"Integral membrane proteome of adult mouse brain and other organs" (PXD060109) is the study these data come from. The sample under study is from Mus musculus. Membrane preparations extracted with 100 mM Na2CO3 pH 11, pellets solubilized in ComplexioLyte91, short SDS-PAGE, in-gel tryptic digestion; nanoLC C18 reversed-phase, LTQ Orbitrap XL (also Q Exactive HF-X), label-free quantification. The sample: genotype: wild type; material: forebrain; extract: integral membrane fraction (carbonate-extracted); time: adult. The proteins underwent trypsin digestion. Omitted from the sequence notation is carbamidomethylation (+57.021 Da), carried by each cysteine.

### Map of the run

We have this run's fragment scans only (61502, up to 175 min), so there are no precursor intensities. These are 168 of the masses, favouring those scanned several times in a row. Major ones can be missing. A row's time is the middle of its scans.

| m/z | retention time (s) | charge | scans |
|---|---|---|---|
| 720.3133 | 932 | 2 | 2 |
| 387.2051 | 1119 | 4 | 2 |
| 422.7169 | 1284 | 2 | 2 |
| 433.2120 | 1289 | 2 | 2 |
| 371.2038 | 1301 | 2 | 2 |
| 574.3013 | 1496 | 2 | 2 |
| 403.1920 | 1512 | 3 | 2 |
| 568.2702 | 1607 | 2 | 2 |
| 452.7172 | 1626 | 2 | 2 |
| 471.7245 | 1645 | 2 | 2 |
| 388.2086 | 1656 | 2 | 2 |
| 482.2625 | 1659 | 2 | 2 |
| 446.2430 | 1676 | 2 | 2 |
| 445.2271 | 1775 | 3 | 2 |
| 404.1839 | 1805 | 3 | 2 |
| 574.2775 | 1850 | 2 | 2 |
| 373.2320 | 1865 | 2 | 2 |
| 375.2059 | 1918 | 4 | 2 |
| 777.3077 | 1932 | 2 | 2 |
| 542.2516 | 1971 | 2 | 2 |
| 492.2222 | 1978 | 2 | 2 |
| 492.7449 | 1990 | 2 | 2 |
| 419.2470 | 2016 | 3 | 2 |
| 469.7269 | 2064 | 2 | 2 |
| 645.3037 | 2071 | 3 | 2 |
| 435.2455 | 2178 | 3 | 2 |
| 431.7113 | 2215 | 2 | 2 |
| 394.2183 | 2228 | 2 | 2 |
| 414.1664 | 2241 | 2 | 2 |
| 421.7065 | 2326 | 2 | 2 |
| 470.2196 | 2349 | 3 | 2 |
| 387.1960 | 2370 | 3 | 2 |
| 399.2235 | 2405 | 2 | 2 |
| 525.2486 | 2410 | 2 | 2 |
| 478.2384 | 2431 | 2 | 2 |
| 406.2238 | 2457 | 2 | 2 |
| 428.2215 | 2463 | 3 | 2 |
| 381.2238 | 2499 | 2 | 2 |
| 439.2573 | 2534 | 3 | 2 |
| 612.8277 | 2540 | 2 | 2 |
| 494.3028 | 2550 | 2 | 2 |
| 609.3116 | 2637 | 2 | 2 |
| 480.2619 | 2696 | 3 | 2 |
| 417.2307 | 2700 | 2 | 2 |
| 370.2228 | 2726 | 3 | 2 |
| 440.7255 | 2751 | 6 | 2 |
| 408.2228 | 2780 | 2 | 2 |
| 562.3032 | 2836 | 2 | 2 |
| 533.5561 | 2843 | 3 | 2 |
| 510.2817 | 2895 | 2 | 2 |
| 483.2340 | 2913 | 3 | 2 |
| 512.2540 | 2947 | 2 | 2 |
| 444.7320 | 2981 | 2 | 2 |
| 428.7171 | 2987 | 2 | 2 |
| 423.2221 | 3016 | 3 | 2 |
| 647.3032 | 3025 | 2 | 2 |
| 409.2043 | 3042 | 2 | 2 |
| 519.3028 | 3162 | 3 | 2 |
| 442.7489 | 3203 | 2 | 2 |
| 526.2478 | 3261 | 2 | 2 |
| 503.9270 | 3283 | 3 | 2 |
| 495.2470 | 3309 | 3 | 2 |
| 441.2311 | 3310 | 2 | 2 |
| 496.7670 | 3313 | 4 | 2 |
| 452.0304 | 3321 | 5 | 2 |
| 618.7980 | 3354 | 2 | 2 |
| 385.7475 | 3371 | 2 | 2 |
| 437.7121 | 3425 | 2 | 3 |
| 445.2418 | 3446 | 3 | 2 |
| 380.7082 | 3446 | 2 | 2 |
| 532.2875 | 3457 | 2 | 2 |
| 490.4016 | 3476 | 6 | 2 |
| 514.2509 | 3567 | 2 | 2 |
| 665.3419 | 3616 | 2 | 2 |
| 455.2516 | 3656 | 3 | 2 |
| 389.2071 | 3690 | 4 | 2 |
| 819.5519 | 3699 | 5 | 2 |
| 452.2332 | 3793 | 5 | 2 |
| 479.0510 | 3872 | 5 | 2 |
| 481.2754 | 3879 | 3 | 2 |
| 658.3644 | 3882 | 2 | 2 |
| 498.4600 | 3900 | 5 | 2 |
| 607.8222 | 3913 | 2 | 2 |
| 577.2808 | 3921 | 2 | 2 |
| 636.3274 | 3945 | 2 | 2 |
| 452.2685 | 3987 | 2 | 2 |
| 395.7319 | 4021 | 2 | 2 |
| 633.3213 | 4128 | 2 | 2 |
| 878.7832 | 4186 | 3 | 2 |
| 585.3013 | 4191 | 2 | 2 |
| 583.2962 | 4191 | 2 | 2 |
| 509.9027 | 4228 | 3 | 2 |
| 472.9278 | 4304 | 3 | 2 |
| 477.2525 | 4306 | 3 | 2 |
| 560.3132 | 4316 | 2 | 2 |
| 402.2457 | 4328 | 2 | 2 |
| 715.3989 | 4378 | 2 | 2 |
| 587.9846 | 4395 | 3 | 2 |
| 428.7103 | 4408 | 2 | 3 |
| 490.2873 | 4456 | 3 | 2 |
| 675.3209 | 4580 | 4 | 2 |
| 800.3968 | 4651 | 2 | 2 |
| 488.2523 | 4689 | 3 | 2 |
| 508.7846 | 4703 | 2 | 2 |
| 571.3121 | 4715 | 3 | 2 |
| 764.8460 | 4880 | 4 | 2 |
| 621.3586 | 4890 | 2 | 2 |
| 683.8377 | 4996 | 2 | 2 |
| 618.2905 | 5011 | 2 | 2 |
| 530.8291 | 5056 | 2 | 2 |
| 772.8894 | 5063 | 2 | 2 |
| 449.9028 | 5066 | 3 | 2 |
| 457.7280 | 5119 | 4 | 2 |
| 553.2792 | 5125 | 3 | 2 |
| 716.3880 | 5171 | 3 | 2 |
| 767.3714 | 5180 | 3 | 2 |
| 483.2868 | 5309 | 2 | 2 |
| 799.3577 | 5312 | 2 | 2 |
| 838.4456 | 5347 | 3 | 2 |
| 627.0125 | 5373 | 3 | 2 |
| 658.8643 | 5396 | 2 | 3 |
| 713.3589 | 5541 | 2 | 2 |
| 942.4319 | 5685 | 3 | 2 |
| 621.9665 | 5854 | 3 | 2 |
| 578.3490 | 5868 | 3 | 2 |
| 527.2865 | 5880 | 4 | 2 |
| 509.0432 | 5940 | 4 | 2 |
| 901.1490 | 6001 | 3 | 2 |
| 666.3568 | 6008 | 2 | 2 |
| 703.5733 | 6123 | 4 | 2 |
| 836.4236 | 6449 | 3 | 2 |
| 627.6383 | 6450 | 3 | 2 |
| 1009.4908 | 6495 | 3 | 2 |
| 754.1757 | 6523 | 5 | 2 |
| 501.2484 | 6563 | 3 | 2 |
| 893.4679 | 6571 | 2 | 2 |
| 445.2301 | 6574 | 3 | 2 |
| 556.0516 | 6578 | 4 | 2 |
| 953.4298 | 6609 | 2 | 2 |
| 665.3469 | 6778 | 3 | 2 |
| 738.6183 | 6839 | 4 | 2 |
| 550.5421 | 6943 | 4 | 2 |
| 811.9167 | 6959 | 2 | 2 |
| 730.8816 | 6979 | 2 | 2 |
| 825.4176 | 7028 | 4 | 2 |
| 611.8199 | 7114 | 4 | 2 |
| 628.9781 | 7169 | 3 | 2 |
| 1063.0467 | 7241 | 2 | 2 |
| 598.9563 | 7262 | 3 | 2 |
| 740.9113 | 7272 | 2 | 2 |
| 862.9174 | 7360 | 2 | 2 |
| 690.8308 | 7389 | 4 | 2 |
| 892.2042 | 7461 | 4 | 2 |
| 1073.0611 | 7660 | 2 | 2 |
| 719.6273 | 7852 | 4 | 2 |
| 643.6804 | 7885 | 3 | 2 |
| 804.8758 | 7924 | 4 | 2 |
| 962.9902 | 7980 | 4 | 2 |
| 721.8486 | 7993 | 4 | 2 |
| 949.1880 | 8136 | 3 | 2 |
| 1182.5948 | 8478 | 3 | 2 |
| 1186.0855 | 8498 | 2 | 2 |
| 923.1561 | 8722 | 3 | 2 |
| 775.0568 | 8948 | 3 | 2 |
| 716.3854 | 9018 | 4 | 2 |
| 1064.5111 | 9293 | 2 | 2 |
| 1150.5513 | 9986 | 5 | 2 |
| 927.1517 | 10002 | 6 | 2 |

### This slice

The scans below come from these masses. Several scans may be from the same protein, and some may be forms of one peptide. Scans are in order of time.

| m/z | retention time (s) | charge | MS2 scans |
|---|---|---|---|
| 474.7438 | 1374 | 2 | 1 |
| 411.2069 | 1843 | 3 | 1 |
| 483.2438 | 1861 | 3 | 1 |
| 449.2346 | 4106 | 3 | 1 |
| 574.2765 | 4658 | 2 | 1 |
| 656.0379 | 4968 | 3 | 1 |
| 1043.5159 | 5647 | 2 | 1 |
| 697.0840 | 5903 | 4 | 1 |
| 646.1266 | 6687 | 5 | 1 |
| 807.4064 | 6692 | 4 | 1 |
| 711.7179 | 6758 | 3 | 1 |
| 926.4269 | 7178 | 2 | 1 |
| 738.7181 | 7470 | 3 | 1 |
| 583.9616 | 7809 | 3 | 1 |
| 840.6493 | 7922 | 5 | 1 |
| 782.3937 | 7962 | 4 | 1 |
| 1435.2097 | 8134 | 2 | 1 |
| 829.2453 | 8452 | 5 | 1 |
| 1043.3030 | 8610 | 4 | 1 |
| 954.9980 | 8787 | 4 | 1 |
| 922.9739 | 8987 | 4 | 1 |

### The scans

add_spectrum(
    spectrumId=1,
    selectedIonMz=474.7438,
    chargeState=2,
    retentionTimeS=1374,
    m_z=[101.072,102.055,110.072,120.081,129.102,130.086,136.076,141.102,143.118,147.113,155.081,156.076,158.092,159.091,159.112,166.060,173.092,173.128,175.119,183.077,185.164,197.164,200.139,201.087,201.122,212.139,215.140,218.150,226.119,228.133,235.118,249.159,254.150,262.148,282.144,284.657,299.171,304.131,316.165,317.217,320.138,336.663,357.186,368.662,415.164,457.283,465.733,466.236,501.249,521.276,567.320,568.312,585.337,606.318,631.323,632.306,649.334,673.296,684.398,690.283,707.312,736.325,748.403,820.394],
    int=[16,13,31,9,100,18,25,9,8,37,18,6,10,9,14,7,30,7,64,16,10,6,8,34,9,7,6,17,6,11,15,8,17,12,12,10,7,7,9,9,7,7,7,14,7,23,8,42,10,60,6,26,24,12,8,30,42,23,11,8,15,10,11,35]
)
Candidates:
1) EAVQGM[+15.9949]VAK (99%)
Source protein: Voltage-dependent calcium channel subunit alpha-2/delta-2 (Cacna2d2, Q6PHS9)
Ions assigned: 101.072 -> imm Q; 102.055 -> a1+; 129.102 -> y1-H2O+; 130.086 -> y1-NH3+; 147.113 -> y1+; 173.092 -> a2+; 183.077 -> b2-H2O+; 200.139 -> y2-H2O+; 201.087 -> b2+; 201.122 -> y2-NH3+; 218.150 -> y2+; 282.144 -> b3-H2O+; 299.171 -> int(AVQ); 304.131 -> int(GM[+15.9949]V); 317.217 -> y3+; 466.236 -> prec-NH3++; 521.276 -> y5+; 585.337 -> y6-CH4SO+; 632.306 -> y6-NH3+; 649.334 -> y6+; 748.403 -> y7+

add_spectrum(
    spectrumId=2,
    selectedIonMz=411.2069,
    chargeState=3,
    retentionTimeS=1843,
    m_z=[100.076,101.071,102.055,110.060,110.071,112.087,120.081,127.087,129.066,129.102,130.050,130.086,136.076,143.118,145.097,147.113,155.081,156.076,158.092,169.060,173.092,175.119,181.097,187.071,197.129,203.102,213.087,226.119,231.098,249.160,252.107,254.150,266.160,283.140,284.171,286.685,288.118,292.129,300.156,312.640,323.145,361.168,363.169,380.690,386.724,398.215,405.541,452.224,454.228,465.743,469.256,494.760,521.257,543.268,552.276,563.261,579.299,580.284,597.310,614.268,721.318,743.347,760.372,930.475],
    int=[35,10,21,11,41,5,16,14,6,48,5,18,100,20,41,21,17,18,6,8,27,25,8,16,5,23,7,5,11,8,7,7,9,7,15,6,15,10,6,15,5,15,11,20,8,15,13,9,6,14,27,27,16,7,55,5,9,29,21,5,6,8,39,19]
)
Candidates:
1) ATEGLYQANHK (99%)
Source protein: Metabotropic glycine receptor (Gpr158, Q8C419)
Ions assigned: 101.071 -> imm Q; 102.055 -> imm E; 110.071 -> imm H; 129.102 -> y1-H2O+; 130.086 -> y1-NH3+; 136.076 -> imm Y; 145.097 -> a2+; 147.113 -> y1+; 155.081 -> b2-H2O+; 169.060 -> int(EG-H2O); 173.092 -> b2+; 187.071 -> int(EG); 203.102 -> int(TE-CO); 213.087 -> int(TE-H2O); 231.098 -> int(TE); 252.107 -> int(NH); 266.160 -> y2-H2O+; 284.171 -> y2+; 288.118 -> int(TEG); 292.129 -> int(YQ); 300.156 -> int(EGL); 323.145 -> int(ANH); 380.690 -> y6++; 398.215 -> y3+; 452.224 -> y4-NH3+; 454.228 -> b5-H2O+; 465.743 -> y8++; 469.256 -> y4+; 521.257 -> y9-H2O++; 580.284 -> y5-NH3+; 597.310 -> y5+; 743.347 -> y6-NH3+; 760.372 -> y6+; 930.475 -> y8+

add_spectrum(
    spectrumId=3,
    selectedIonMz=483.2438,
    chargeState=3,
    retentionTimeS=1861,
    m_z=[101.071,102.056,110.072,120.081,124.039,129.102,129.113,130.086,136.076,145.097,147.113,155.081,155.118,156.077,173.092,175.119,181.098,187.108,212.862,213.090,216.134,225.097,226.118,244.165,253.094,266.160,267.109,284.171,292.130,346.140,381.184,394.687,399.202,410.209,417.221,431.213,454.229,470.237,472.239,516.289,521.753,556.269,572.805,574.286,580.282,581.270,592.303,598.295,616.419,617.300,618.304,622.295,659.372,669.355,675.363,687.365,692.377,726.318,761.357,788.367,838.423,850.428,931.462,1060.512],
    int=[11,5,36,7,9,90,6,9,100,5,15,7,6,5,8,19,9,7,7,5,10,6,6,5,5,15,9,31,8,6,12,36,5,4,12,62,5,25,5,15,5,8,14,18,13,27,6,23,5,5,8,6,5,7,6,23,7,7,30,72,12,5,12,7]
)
Candidates:
1) SKATEGLYQAN[+0.9840]HK (99%)
Source protein: Metabotropic glycine receptor (Gpr158, Q8C419)
Ions assigned: 101.071 -> imm Q; 102.056 -> imm E; 110.072 -> imm H; 129.102 -> y1-H2O+; 130.086 -> y1-NH3+; 136.076 -> imm Y; 145.097 -> int(AT-CO); 147.113 -> y1+; 155.081 -> int(AT-H2O); 173.092 -> int(AT); 216.134 -> b2+; 225.097 -> int(N[+0.9840]H-CO); 253.094 -> int(N[+0.9840]H); 266.160 -> y2-H2O+; 284.171 -> y2+; 292.130 -> int(YQ); 381.184 -> y6++; 399.202 -> y3+; 470.237 -> y4+; 521.753 -> y9-H2O++; 556.269 -> b6-H2O+; 574.286 -> b6+; 598.295 -> y5+; 659.372 -> a7+; 669.355 -> b7-H2O+; 687.365 -> b7+; 761.357 -> y6+; 850.428 -> b8+; 931.462 -> y8+; 1060.512 -> y9+

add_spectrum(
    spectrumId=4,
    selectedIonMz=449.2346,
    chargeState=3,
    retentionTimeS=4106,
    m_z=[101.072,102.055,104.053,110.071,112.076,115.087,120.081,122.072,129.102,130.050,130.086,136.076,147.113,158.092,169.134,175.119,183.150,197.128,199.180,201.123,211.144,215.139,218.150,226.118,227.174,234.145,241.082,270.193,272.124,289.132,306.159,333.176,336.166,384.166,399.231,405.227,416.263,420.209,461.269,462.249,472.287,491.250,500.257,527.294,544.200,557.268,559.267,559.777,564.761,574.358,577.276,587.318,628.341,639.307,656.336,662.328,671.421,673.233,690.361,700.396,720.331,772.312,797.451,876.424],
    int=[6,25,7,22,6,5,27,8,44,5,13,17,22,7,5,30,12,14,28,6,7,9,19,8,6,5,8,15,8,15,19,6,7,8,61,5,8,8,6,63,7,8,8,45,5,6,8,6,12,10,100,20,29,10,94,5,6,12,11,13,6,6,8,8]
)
Candidates:
1) RLEQEIDGVMR (99%)
Source protein: Voltage-dependent calcium channel subunit alpha-2/delta-2 (Cacna2d2, Q6PHS9)
Ions assigned: 101.072 -> imm Q; 102.055 -> imm E; 104.053 -> imm M; 158.092 -> y1-NH3+; 175.119 -> y1+; 270.193 -> b2+; 272.124 -> int(DGV); 289.132 -> y2-NH3+; 306.159 -> y2+; 399.231 -> b3+; 405.227 -> y3+; 462.249 -> y4+; 527.294 -> b4+; 559.267 -> y5-H2O+; 577.276 -> y5+; 628.341 -> a5+; 639.307 -> b5-NH3+; 656.336 -> b5+; 690.361 -> y6+

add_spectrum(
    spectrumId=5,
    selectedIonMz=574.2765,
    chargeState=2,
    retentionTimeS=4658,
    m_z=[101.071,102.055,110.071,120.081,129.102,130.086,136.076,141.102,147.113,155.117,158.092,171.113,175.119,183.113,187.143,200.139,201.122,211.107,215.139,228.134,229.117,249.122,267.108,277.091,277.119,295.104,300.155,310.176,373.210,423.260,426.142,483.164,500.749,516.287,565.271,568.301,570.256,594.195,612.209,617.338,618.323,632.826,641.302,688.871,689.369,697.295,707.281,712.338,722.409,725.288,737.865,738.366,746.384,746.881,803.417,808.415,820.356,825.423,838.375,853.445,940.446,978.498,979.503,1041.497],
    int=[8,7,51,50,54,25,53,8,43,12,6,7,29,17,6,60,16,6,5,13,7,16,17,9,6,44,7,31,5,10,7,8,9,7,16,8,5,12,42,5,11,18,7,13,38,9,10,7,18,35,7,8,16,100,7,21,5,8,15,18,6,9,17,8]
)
Candidates:
1) [+27.9949]-EHMGEILYK (70%)
Source protein: V-type proton ATPase catalytic subunit A (Atp6v1a, P50516), if the peptide is right
Ions assigned: 102.055 -> imm E; 110.071 -> imm H; 129.102 -> y1-H2O+; 130.086 -> y1-NH3+; 136.076 -> imm Y; 147.113 -> y1+; 267.108 -> a2+; 277.091 -> b2-H2O+; 295.104 -> b2+; 300.155 -> int(GEI); 310.176 -> y2+; 423.260 -> y3+; 426.142 -> b3+; 483.164 -> b4+; 565.271 -> prec-H2O++; 594.195 -> b5-H2O+; 612.209 -> b5+; 697.295 -> a6+; 707.281 -> b6-H2O+; 722.409 -> y6+; 725.288 -> b6+; 820.356 -> b7-H2O+; 838.375 -> b7+; 853.445 -> y7+

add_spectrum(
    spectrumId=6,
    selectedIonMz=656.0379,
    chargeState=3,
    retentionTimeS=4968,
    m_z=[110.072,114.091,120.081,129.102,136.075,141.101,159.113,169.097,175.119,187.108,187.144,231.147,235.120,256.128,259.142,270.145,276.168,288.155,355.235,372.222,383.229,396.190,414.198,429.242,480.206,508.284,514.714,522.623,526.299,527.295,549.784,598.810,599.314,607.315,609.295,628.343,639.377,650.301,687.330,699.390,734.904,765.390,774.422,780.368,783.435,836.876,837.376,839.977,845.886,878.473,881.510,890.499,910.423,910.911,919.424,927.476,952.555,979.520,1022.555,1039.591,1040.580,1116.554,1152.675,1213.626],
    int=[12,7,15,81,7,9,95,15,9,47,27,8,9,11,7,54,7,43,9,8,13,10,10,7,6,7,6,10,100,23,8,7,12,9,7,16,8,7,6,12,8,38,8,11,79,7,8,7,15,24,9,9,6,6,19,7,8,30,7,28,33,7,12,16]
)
Candidates:
1) SVTLPASSALSANKIPGPQK (99%)
Source protein: Metabotropic glycine receptor (Gpr158, Q8C419)
Ions assigned: 129.102 -> y1-H2O+; 159.113 -> a2+; 169.097 -> b2-H2O+; 187.108 -> b2+; 256.128 -> int(PAS); 270.145 -> b3-H2O+; 288.155 -> b3+; 372.222 -> y3+; 383.229 -> b4-H2O+; 414.198 -> int(PASSA); 429.242 -> y4+; 526.299 -> y5+; 639.377 -> y6+; 699.390 -> y14++; 734.904 -> y15++; 774.422 -> y16-H2O++; 783.435 -> y16++; 839.977 -> y17++; 881.510 -> y8+; 890.499 -> y18++; 952.555 -> y9+; 1022.555 -> y10-NH3+; 1039.591 -> y10+; 1152.675 -> y11+
Another precursor seems to contribute: KFMADCPHTIGVEFGTR [z=3] - 175.119 -> y1+; 276.168 -> b2+; 609.295 -> y5+; 765.390 -> y7+; 878.473 -> y8+; 979.520 -> y9+; 1213.626 -> y11+

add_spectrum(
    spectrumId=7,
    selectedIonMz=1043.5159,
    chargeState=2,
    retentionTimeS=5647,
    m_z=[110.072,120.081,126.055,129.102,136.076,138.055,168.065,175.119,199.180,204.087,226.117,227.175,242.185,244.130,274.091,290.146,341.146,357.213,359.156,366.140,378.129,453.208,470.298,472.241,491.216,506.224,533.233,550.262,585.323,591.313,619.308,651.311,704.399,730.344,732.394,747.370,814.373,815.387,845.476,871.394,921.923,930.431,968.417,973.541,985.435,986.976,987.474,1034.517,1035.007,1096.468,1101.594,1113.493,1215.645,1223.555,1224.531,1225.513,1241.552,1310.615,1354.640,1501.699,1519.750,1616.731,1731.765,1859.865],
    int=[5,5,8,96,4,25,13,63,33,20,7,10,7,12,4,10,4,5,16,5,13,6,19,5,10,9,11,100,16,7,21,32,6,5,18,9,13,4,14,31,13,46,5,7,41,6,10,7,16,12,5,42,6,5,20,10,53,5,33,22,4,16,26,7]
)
Candidates:
1) LIKDDFLQQNGYTPYDR (99%)
Source protein: V-type proton ATPase catalytic subunit A (Atp6v1a, P50516)
Ions assigned: 120.081 -> imm F; 136.076 -> imm Y; 175.119 -> y1+; 199.180 -> a2+; 227.175 -> b2+; 242.185 -> int(IK); 244.130 -> int(KD); 290.146 -> y2+; 357.213 -> int(IKD); 359.156 -> int(KDD); 378.129 -> int(DDF); 453.208 -> y3+; 470.298 -> b4+; 472.241 -> int(IKDD); 491.216 -> int(DDFL); 506.224 -> int(KDDF); 533.233 -> y4-NH3+; 550.262 -> y4+; 585.323 -> b5+; 651.311 -> y5+; 704.399 -> a6+; 732.394 -> b6+; 814.373 -> y6+; 845.476 -> b7+; 871.394 -> y7+; 921.923 -> y15-NH3++; 930.431 -> y15++; 968.417 -> y8-NH3+; 973.541 -> b8+; 985.435 -> y8+; 986.976 -> y16++; 987.474 -> y16++ iso1; 1034.517 -> prec-H2O++; 1035.007 -> prec-NH3++; 1096.468 -> y9-NH3+; 1101.594 -> b9+; 1113.493 -> y9+; 1215.645 -> b10+; 1223.555 -> y10-H2O+; 1224.531 -> y10-NH3+; 1241.552 -> y10+; 1354.640 -> y11+; 1501.699 -> y12+; 1519.750 -> b13-NH3+; 1616.731 -> y13+; 1731.765 -> y14+; 1859.865 -> y15+

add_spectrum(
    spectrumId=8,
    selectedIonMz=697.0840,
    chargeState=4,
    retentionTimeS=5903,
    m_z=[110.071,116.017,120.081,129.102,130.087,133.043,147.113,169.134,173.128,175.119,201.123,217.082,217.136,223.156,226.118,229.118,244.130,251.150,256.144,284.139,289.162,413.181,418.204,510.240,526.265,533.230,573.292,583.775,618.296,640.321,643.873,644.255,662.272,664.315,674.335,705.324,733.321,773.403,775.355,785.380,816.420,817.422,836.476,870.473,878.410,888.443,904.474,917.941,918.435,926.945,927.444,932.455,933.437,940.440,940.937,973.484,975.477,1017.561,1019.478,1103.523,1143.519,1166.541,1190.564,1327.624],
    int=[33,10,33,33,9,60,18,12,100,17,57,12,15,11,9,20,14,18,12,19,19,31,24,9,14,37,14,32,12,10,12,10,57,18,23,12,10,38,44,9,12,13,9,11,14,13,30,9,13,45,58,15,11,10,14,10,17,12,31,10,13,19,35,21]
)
Candidates:
1) SIDKTEVCPWEIHSQSLLEDENR (99%)
Source protein: Metabotropic glycine receptor (Gpr158, Q8C419)
Ions assigned: 110.071 -> imm H; 133.043 -> imm C(cam); 173.128 -> a2+; 175.119 -> y1+; 201.123 -> b2+; 223.156 -> int(IH-CO); 229.118 -> int(ID); 244.130 -> int(DK); 251.150 -> int(IH); 256.144 -> int(PW-CO); 284.139 -> int(PW); 289.162 -> y2+; 413.181 -> int(PWE); 418.204 -> y3+; 526.265 -> int(PWEI); 533.230 -> y4+; 618.296 -> y15+++; 662.272 -> y5+; 664.315 -> y11++; 674.335 -> b6+; 773.403 -> b7+; 775.355 -> y6+; 785.380 -> y13++; 878.410 -> y14++; 888.443 -> y7+; 917.941 -> y15-H2O++; 918.435 -> y15-NH3++; 926.945 -> y15++; 927.444 -> y15++ iso1; 933.437 -> b8+; 940.440 -> b16-H2O++; 940.937 -> b16-H2O++ iso1; 975.477 -> y8+; 1103.523 -> y9+; 1190.564 -> y10+; 1327.624 -> y11+

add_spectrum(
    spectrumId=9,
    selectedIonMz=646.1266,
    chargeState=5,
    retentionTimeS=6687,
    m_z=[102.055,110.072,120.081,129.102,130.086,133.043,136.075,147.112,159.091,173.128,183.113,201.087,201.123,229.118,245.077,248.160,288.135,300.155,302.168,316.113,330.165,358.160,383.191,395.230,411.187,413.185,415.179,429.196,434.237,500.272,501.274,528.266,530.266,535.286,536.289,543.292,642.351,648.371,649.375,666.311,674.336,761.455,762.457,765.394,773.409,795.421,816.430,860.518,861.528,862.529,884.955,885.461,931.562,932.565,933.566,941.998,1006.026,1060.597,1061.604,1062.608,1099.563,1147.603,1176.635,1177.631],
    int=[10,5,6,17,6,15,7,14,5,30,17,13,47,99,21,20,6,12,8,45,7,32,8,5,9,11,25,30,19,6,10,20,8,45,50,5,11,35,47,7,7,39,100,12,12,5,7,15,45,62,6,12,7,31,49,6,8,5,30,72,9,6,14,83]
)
Against scan 8, this peptide measures about 441.29 Da heavier. Shared peaks include scan 8's b2+, b6+ and b7+. Shifted by that mass, divided by the ion's charge: scan 8's y11++ to 884.955 (y15++ here), y13++ to 1006.026 (y17++ here), y15++ to 1147.603 (y19++ here), y15+++ to 765.394 (y19+++ here).
Candidates:
1) SIDKTEVCPWEIHSQSLLEDENRLISK (90%)
Source protein: Metabotropic glycine receptor (Gpr158, Q8C419)
Ions assigned: 102.055 -> imm E; 110.072 -> imm H; 129.102 -> y1-H2O+; 130.086 -> y1-NH3+; 133.043 -> imm C(cam); 147.112 -> y1+; 159.091 -> imm W; 173.128 -> a2+; 183.113 -> b2-H2O+; 201.123 -> b2+; 528.266 -> b5-NH3+; 543.292 -> y9-H2O++; 674.336 -> b6+; 765.394 -> y19+++; 773.409 -> b7+; 816.430 -> y14++; 884.955 -> y15++; 885.461 -> y15++ iso1; 1006.026 -> y17++; 1147.603 -> y19++
Another precursor seems to contribute: IDEAVLITWTK [z=2] - 229.118 -> b2+; 248.160 -> y2+; 358.160 -> b3+; 429.196 -> b4+; 434.237 -> y3+; 535.286 -> y4+; 648.371 -> y5+; 761.455 -> y6+; 860.518 -> y7+; 931.562 -> y8+; 1060.597 -> y9+

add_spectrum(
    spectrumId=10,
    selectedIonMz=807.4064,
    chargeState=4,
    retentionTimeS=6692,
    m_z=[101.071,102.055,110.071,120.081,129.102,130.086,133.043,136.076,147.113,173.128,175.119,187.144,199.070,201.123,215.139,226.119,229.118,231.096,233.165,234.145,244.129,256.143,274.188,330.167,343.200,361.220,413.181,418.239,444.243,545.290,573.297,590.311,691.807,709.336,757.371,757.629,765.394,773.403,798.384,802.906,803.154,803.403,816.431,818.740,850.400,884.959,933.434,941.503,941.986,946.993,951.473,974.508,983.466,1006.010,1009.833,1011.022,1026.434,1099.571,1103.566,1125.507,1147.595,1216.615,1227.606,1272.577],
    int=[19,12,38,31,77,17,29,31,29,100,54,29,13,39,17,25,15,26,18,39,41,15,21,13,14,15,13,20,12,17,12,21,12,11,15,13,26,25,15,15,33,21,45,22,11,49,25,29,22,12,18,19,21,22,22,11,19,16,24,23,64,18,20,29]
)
The same neutral mass as scan 9, in a different charge state and at about the same time. Recurring here: that scan's b2+, b7+, y1+, y14++, y15++, y19++ and y19+++.
Candidates:
1) SIDKTEVCPWEIHSQSLLEDENRLISK (99%)
Source protein: Metabotropic glycine receptor (Gpr158, Q8C419)
Ions assigned: 101.071 -> imm Q; 102.055 -> imm E; 110.071 -> imm H; 129.102 -> y1-H2O+; 130.086 -> y1-NH3+; 133.043 -> imm C(cam); 147.113 -> y1+; 173.128 -> a2+; 201.123 -> b2+; 229.118 -> int(ID); 231.096 -> int(TE); 234.145 -> y2+; 244.129 -> int(DK); 330.167 -> int(TEV); 413.181 -> int(PWE); 444.243 -> b4+; 545.290 -> b5+; 590.311 -> y15+++; 757.371 -> y25++++; 765.394 -> y19+++; 773.403 -> b7+; 798.384 -> b13++; 802.906 -> prec-H2O++++; 803.154 -> prec-NH3++++; 803.403 -> prec-NH3++++ iso1; 816.431 -> y14++; 818.740 -> y20+++; 884.959 -> y15++; 933.434 -> b8+; 941.503 -> y16++; 1103.566 -> y9+; 1147.595 -> y19++; 1227.606 -> y20++

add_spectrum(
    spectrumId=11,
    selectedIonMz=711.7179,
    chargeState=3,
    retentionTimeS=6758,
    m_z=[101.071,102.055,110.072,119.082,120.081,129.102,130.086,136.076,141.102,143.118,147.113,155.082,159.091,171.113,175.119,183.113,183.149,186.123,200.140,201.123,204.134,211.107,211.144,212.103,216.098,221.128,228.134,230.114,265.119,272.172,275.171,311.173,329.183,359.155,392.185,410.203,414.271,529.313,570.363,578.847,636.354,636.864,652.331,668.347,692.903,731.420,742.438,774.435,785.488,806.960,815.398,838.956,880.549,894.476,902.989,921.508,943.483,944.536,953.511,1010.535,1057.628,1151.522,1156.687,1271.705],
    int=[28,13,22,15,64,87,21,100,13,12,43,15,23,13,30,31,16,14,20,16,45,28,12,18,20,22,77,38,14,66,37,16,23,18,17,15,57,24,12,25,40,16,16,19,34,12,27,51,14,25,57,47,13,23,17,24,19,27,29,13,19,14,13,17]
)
Candidates:
1) INTQEYLDVLGRPM[+15.9949]VLAGK (99%)
Source protein: Voltage-dependent calcium channel subunit alpha-2/delta-2 (Cacna2d2, Q6PHS9)
Ions assigned: 101.071 -> imm Q; 102.055 -> imm E; 129.102 -> y1-H2O+; 130.086 -> y1-NH3+; 136.076 -> imm Y; 143.118 -> int(LG-CO); 147.113 -> y1+; 171.113 -> int(LG); 186.123 -> y2-H2O+; 200.140 -> a2+; 204.134 -> y2+; 211.107 -> b2-NH3+; 212.103 -> int(TQ-H2O); 216.098 -> int(NT); 228.134 -> b2+; 230.114 -> int(TQ); 275.171 -> y3+; 311.173 -> b3-H2O+; 329.183 -> b3+; 359.155 -> int(TQE); 392.185 -> int(YLD); 529.313 -> y10++; 570.363 -> y6-CH4SO+; 578.847 -> y11++; 692.903 -> y13++; 742.438 -> y14-CH4SO++; 774.435 -> y14++; 806.960 -> y15-CH4SO++; 815.398 -> b14-NH3++; 838.956 -> y15++; 894.476 -> y16-NH3++; 902.989 -> y16++; 921.508 -> y17-CH4SO++; 944.536 -> y9+; 953.511 -> y17++; 1010.535 -> y18++; 1057.628 -> y10+; 1156.687 -> y11+; 1271.705 -> y12+

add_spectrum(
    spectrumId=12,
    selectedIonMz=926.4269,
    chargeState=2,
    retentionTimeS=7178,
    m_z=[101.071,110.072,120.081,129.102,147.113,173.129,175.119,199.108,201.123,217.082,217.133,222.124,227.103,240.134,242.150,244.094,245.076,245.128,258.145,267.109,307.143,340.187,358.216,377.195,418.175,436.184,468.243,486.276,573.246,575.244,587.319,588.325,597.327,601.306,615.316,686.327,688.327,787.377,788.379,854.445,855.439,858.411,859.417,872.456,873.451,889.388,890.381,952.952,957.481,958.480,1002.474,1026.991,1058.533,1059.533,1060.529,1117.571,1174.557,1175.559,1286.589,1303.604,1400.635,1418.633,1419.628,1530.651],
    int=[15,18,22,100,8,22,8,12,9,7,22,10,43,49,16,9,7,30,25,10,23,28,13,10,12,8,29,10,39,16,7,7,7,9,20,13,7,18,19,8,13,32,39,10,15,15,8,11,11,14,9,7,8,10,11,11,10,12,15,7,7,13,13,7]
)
Candidates:
1) TVGMLSNM[+15.9949]ISFYDMAR (85%)
2) TVGM[+15.9949]LSNMISFYDMAR (5%)
Source protein: V-type proton ATPase catalytic subunit A (Atp6v1a, P50516)
Ions assigned for the leading candidate: 120.081 -> imm F; 173.129 -> a2+; 175.119 -> y1+; 201.123 -> b2+; 240.134 -> b3-H2O+; 258.145 -> b3+; 377.195 -> y3+; 889.388 -> y7+; 1002.474 -> y8+; 1286.589 -> y11-CH4SO+

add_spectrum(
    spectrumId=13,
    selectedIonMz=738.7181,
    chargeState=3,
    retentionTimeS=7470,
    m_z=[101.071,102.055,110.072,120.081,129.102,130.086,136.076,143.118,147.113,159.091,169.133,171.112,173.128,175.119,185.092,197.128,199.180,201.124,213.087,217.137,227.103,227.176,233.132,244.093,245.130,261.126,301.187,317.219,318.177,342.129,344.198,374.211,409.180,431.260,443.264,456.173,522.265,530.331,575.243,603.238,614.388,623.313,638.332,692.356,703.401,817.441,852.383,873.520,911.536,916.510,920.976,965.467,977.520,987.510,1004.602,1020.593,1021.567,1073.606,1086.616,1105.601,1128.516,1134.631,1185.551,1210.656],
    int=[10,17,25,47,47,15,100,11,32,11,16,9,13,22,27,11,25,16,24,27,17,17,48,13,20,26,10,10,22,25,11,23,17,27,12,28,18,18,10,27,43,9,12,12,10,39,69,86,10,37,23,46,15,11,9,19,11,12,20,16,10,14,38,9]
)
Candidates:
1) [+27.9949]-VGSHITGGDIYGIVNENSLIK (50%)
2) VGS[+27.9949]HITGGDIYGIVNENSLIK (20%)
Source protein: V-type proton ATPase catalytic subunit A (Atp6v1a, P50516), if the peptide is right
Ions assigned for the leading candidate: 102.055 -> imm E; 110.072 -> imm H; 129.102 -> y1-H2O+; 130.086 -> y1-NH3+; 136.076 -> imm Y; 147.113 -> y1+; 185.092 -> b2+; 409.180 -> b4+; 522.265 -> b5+; 623.313 -> b6+; 703.401 -> y6+; 817.441 -> y7+; 852.383 -> b9+; 916.510 -> y8+; 965.467 -> b10+; 1086.616 -> y10+; 1185.551 -> b12+

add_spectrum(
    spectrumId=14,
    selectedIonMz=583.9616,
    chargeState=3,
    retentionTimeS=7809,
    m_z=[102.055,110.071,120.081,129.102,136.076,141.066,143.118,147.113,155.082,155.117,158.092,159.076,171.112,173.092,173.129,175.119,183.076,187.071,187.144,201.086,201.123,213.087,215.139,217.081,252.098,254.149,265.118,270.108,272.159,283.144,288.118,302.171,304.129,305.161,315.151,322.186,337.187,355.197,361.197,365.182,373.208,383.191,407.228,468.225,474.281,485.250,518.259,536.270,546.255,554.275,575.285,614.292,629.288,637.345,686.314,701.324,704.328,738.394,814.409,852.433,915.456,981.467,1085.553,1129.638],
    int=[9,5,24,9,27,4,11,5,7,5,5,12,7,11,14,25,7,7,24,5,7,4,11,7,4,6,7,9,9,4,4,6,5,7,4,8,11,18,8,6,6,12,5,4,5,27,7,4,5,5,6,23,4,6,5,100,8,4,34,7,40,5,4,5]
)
Candidates:
1) EASIYTGITLSEYFR (99%)
Source protein: V-type proton ATPase catalytic subunit A (Atp6v1a, P50516)
Ions assigned: 102.055 -> a1+; 120.081 -> imm F; 136.076 -> imm Y; 141.066 -> int(AS-H2O); 143.118 -> int(GI-CO); 158.092 -> y1-NH3+; 159.076 -> int(AS); 171.112 -> int(GI); 173.092 -> a2+; 173.129 -> int(SI-CO); 175.119 -> y1+; 183.076 -> b2-H2O+; 187.144 -> int(IT-CO); 201.086 -> b2+; 201.123 -> int(SI); 215.139 -> int(IT); 217.081 -> int(SE); 254.149 -> int(ASI-H2O); 265.118 -> int(YT); 270.108 -> b3-H2O+; 272.159 -> int(ASI); 288.118 -> b3+; 302.171 -> int(TLS); 305.161 -> y2-NH3+; 322.186 -> y2+; 373.208 -> int(TGIT); 383.191 -> b4-H2O+; 468.225 -> y3-NH3+; 485.250 -> y3+; 546.255 -> b5-H2O+; 614.292 -> y4+; 701.324 -> y5+; 704.328 -> b7-H2O+; 814.409 -> y6+; 915.456 -> y7+; 1085.553 -> y9+

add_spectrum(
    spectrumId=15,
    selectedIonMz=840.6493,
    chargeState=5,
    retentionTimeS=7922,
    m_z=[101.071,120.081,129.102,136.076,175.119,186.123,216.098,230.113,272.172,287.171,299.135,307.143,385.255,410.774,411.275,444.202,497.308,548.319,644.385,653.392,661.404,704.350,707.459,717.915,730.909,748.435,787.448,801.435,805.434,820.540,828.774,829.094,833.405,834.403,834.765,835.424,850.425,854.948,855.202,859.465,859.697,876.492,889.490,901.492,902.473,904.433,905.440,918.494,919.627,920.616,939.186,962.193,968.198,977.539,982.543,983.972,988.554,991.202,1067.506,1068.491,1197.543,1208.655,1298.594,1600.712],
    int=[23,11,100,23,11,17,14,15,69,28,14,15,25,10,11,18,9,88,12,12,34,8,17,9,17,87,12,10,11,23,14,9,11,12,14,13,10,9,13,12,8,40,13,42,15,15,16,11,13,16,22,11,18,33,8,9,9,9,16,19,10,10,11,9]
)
Candidates: unidentified

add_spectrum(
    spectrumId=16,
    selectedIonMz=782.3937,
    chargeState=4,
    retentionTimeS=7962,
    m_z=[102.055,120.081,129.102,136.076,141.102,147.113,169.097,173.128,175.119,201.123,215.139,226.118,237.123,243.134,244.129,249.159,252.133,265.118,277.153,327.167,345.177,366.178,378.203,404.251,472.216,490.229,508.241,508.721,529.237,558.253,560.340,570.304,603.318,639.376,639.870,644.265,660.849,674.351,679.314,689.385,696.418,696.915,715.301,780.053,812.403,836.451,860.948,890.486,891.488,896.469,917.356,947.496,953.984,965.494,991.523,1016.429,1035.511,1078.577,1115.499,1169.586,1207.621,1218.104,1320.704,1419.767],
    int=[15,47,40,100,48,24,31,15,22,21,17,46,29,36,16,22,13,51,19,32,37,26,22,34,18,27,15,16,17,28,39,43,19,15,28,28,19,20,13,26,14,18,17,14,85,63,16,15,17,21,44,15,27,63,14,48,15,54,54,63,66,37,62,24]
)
Candidates:
1) GSVTYIAPPGNYDASDVVLELEFEGVKEK (99%)
Source protein: V-type proton ATPase catalytic subunit A (Atp6v1a, P50516)
Ions assigned: 102.055 -> imm E; 120.081 -> imm F; 129.102 -> y1-H2O+; 136.076 -> imm Y; 141.102 -> int(AP-CO); 147.113 -> y1+; 169.097 -> int(AP); 173.128 -> int(VT-CO); 201.123 -> int(VT); 215.139 -> int(LE-CO); 226.118 -> b3-H2O+; 237.123 -> int(TY-CO); 243.134 -> int(LE); 244.129 -> b3+; 249.159 -> int(YI-CO); 252.133 -> int(PPG); 265.118 -> int(TY); 277.153 -> int(YI); 327.167 -> b4-H2O+; 345.177 -> b4+; 366.178 -> int(PPGN); 378.203 -> int(TYI); 404.251 -> y3+; 490.229 -> b5-H2O+; 508.241 -> b5+; 529.237 -> int(PPGNY); 560.340 -> y5+; 603.318 -> b6-H2O+; 644.265 -> int(PPGNYD); 660.849 -> y11++; 674.351 -> b7-H2O+; 689.385 -> y6+; 780.053 -> y21+++; 812.403 -> y22+++; 836.451 -> y7+; 860.948 -> y15++; 896.469 -> y16++; 953.984 -> y17++; 965.494 -> y8+; 1035.511 -> y18++; 1078.577 -> y9+; 1169.586 -> y21++; 1207.621 -> y10+; 1218.104 -> y22++; 1320.704 -> y11+; 1419.767 -> y12+

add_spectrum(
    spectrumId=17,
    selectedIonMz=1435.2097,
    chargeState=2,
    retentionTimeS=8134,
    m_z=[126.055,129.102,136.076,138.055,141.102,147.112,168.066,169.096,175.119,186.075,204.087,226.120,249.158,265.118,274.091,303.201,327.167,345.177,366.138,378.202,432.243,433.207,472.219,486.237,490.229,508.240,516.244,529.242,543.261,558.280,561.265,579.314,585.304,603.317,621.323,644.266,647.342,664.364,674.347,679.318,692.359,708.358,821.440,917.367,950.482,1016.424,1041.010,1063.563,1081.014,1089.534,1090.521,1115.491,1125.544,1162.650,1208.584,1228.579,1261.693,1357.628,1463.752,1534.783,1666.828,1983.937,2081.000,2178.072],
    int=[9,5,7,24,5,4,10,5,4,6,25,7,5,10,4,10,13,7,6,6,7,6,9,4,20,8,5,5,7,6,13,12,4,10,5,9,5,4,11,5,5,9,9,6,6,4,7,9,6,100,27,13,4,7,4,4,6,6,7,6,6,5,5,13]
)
Relative to scan 16, this peptide measures about 257.14 Da lighter. Recurring here: scan 16's b4+, b5+ and y1+. Shifted by that mass: that scan's y5+ to 303.201 (y3+ here), y6+ to 432.243 (y4+ here), y7+ to 579.314 (y5+ here), y8+ to 708.358 (y6+ here), y9+ to 821.440 (y7+ here).
Candidates:
1) GSVTYIAPPGNYDASDVVLELEFEGVK (99%)
Source protein: V-type proton ATPase catalytic subunit A (Atp6v1a, P50516)
Ions assigned: 129.102 -> y1-H2O+; 136.076 -> imm Y; 141.102 -> int(AP-CO); 147.112 -> y1+; 169.096 -> int(AP); 226.120 -> b3-H2O+; 265.118 -> int(TY); 303.201 -> y3+; 327.167 -> b4-H2O+; 345.177 -> b4+; 378.202 -> int(TYI); 432.243 -> y4+; 433.207 -> int(FEGV); 490.229 -> b5-H2O+; 508.240 -> b5+; 529.242 -> int(PPGNY); 579.314 -> y5+; 603.317 -> b6-H2O+; 621.323 -> b6+; 644.266 -> int(PPGNYD); 664.364 -> a7+; 674.347 -> b7-H2O+; 692.359 -> b7+; 708.358 -> y6+; 821.440 -> y7+; 950.482 -> y8+; 1041.010 -> y19++; 1063.563 -> y9+; 1081.014 -> y20-NH3++; 1089.534 -> y20++; 1162.650 -> y10+; 1261.693 -> y11+; 1463.752 -> y13+; 1534.783 -> y14+; 1983.937 -> y18+; 2081.000 -> y19+; 2178.072 -> y20+

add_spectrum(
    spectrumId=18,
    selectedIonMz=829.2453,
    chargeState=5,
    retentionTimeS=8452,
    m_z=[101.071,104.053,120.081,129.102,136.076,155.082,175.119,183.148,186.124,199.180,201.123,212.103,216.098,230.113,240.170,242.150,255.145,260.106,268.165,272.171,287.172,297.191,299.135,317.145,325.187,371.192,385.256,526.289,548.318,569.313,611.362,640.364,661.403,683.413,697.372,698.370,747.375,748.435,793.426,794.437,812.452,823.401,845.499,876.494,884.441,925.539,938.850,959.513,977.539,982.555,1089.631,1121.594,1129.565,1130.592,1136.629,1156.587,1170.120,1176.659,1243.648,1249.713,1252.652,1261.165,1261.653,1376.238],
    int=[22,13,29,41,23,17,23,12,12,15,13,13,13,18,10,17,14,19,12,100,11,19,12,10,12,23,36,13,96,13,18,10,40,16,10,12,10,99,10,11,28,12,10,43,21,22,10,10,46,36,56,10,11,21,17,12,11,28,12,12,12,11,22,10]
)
Candidates:
1) TGKPLSVELGPGIMGAIFDGIQRPLSDISSQTQSIYIPR (90%)
Source protein: V-type proton ATPase catalytic subunit A (Atp6v1a, P50516)
Ions assigned: 101.071 -> imm Q; 104.053 -> imm M; 120.081 -> imm F; 136.076 -> imm Y; 155.082 -> int(GP); 175.119 -> y1+; 186.124 -> int(GK); 201.123 -> int(LS); 212.103 -> int(GPG); 216.098 -> int(SQ); 230.113 -> int(QT); 242.150 -> int(IQ); 255.145 -> y2-NH3+; 260.106 -> int(MGA); 268.165 -> int(LGP); 272.171 -> y2+; 287.172 -> b3+; 299.135 -> int(SQT-H2O); 317.145 -> int(SQT); 325.187 -> int(LGPG); 385.256 -> y3+; 526.289 -> int(PLSVE); 548.318 -> y4+; 661.403 -> y5+; 683.413 -> b7+; 748.435 -> y6+; 794.437 -> b8-H2O+; 812.452 -> b8+; 876.494 -> y7+; 925.539 -> b9+; 977.539 -> y8+; 982.555 -> b10+; 1121.594 -> y20-NH3++; 1136.629 -> b12+; 1249.713 -> b13+; 1252.652 -> y22-NH3++; 1261.165 -> y22++; 1261.653 -> y11-H2O+

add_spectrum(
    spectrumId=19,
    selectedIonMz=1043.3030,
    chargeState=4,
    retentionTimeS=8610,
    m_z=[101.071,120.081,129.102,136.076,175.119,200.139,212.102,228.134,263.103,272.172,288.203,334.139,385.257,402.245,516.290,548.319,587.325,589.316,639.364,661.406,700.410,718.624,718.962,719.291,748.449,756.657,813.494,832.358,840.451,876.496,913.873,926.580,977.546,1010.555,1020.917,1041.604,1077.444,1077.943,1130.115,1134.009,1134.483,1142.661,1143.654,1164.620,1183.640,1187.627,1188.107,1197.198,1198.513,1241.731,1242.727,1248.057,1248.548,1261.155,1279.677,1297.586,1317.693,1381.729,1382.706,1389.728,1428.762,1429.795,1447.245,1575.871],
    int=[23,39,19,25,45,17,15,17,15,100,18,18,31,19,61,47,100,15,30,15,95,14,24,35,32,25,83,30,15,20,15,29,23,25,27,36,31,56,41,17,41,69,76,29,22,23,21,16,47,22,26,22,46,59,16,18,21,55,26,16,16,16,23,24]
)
Candidates:
1) TGK[+27.9949]PLSVELGPGIMGAIFDGIQRPLSDISSQTQSIYIPR (25%)
2) [+27.9949]-TGKPLSVELGPGIMGAIFDGIQRPLSDISSQTQSIYIPR (25%)
3) TGKPLS[+27.9949]VELGPGIMGAIFDGIQRPLSDISSQTQSIYIPR (20%)
4) T[+27.9949]GKPLSVELGPGIMGAIFDGIQRPLSDISSQTQSIYIPR (10%)
Source protein: V-type proton ATPase catalytic subunit A (Atp6v1a, P50516), if the peptide is right
Ions assigned for the leading candidate: 101.071 -> imm Q; 120.081 -> imm F; 136.076 -> imm Y; 175.119 -> y1+; 212.102 -> int(GPG); 272.172 -> y2+; 385.257 -> y3+; 548.319 -> y4+; 639.364 -> b13++; 661.406 -> y5+; 748.449 -> y6+; 840.451 -> b8+; 876.496 -> y7+; 977.546 -> y8+; 1010.555 -> b10+; 1130.115 -> y20++; 1164.620 -> b12+; 1183.640 -> b23++; 1187.627 -> y21++; 1261.155 -> y22++; 1279.677 -> y11+; 1317.693 -> y23++; 1381.729 -> y25++; 1389.728 -> b27++; 1447.245 -> y26++

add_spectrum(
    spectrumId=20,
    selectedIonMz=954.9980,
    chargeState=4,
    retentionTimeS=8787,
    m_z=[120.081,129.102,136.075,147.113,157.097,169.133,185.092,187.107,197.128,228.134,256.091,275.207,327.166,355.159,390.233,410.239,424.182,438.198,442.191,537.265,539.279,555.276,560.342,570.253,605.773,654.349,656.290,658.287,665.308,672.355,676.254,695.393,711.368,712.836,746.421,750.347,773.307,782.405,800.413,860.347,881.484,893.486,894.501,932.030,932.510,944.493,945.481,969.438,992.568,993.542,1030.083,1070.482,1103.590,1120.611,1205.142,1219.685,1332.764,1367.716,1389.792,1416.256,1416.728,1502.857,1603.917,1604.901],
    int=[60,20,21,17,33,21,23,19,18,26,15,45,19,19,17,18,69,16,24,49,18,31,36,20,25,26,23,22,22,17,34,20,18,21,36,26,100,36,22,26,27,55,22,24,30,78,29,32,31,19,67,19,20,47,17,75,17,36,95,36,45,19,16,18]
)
Candidates:
1) EGSVSIVGAVSPPGGDFSDPVTSATLGIVQVFWGLDKK (99%)
Source protein: V-type proton ATPase catalytic subunit A (Atp6v1a, P50516)
Ions assigned: 120.081 -> imm F; 129.102 -> y1-H2O+; 147.113 -> y1+; 157.097 -> int(VG); 169.133 -> int(PV-CO); 185.092 -> int(SP); 187.107 -> y3-NH3++; 197.128 -> int(PV); 228.134 -> int(VQ); 256.091 -> b3-H2O+; 275.207 -> y2+; 355.159 -> b4-H2O+; 390.233 -> y3+; 424.182 -> int(PPGGD); 442.191 -> b5-H2O+; 555.276 -> b6-H2O+; 560.342 -> y5+; 654.349 -> b7-H2O+; 672.355 -> b7+; 695.393 -> y12++; 711.368 -> b8-H2O+; 746.421 -> y6+; 782.405 -> b9-H2O+; 800.413 -> b9+; 881.484 -> y16++; 893.486 -> y7+; 932.030 -> y17++; 944.493 -> y27+++; 992.568 -> y8+; 1030.083 -> y19++; 1103.590 -> y9-NH3+; 1120.611 -> y9+; 1219.685 -> y10+; 1332.764 -> y11+; 1367.716 -> y26++; 1389.792 -> y12+; 1416.256 -> y27++; 1502.857 -> y13+; 1603.917 -> y14+

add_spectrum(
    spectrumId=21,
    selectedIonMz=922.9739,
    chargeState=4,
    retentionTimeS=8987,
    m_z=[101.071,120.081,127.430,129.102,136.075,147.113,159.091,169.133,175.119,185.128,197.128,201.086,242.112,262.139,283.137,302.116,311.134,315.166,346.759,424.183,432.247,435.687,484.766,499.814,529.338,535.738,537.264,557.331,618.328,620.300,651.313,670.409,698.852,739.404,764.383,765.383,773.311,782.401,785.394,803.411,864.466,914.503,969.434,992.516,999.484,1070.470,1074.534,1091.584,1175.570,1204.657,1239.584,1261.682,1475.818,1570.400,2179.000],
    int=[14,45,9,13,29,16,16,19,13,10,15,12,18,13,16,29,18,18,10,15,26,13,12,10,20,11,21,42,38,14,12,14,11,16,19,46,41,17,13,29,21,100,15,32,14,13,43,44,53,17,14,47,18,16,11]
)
Compared with scan 20, this peptide measures about 128.10 Da lighter. Recurring here: scan 20's y1+. Shifted by that mass: that scan's y3+ to 262.139 (y2+ here), y5+ to 432.247 (y4+ here), y6+ to 618.328 (y5+ here), y7+ to 765.383 (y6+ here), y8+ to 864.466 (y7+ here).
Candidates:
1) EGSVSIVGAVSPPGGDFSDPVTSATLGIVQVFWGLDK (90%)
Source protein: V-type proton ATPase catalytic subunit A (Atp6v1a, P50516)
Ions assigned: 101.071 -> imm Q; 120.081 -> imm F; 129.102 -> y1-H2O+; 147.113 -> y1+; 159.091 -> imm W; 262.139 -> y2+; 315.166 -> int(GAVS); 424.183 -> int(PPGGD); 432.247 -> y4+; 618.328 -> y5+; 765.383 -> y6+; 782.401 -> b9-H2O+; 864.466 -> y7+; 992.516 -> y8+; 1091.584 -> y9+; 1204.657 -> y10+; 1261.682 -> y11+; 1475.818 -> y13+

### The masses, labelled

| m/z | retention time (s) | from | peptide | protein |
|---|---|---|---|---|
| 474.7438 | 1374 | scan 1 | EAVQGM[+15.9949]VAK | Cacna2d2 |
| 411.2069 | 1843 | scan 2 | ATEGLYQANHK | Gpr158 |
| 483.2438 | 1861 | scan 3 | SKATEGLYQAN[+0.9840]HK | Gpr158 |
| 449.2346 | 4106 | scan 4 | RLEQEIDGVMR | Cacna2d2 |
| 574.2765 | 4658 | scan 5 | [+27.9949]-EHMGEILYK (uncertain) | Atp6v1a, if the peptide is right |
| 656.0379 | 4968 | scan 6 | SVTLPASSALSANKIPGPQK | Gpr158 |
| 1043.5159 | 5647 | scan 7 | LIKDDFLQQNGYTPYDR | Atp6v1a |
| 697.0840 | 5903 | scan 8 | SIDKTEVCPWEIHSQSLLEDENR | Gpr158 |
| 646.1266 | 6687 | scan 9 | SIDKTEVCPWEIHSQSLLEDENRLISK | Gpr158 |
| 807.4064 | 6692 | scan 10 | SIDKTEVCPWEIHSQSLLEDENRLISK | Gpr158 |
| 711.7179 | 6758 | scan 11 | INTQEYLDVLGRPM[+15.9949]VLAGK | Cacna2d2 |
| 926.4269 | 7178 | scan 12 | TVGMLSNM[+15.9949]ISFYDMAR (site uncertain) | Atp6v1a |
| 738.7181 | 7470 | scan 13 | [+27.9949]-VGSHITGGDIYGIVNENSLIK (uncertain) | Atp6v1a, if the peptide is right |
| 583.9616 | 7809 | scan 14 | EASIYTGITLSEYFR | Atp6v1a |
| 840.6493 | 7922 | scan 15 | no label | - |
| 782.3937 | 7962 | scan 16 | GSVTYIAPPGNYDASDVVLELEFEGVKEK | Atp6v1a |
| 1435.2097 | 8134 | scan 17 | GSVTYIAPPGNYDASDVVLELEFEGVK | Atp6v1a |
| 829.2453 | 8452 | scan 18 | TGKPLSVELGPGIMGAIFDGIQRPLSDISSQTQSIYIPR | Atp6v1a |
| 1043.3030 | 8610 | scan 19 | TGK[+27.9949]PLSVELGPGIMGAIFDGIQRPLSDISSQTQSIYIPR (only a guess) | Atp6v1a, if the peptide is right |
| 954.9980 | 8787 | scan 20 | EGSVSIVGAVSPPGGDFSDPVTSATLGIVQVFWGLDKK | Atp6v1a |
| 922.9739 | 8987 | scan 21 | EGSVSIVGAVSPPGGDFSDPVTSATLGIVQVFWGLDK | Atp6v1a |

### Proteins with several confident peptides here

- Scans 1, 4 and 11: 3 peptides of Voltage-dependent calcium channel subunit alpha-2/delta-2 (Cacna2d2, Q6PHS9). These scans cover residues 79-89, 361-369 and 463-481 of its 1154 residues.
- Scans 2, 3, 6, 8, 9 and 10: 5 peptides of Metabotropic glycine receptor (Gpr158, Q8C419). These scans cover residues 1046-1085 and 1181-1200 of its 1200 residues.
- Scans 7, 12, 14, 16, 17, 18, 20 and 21: 8 peptides of V-type proton ATPase catalytic subunit A (Atp6v1a, P50516). These scans cover residues 82-120, 174-202, 324-338, 401-438, 514-530 and 537-552 of its 617 residues. Scans 5, 13 and 19 may belong here too.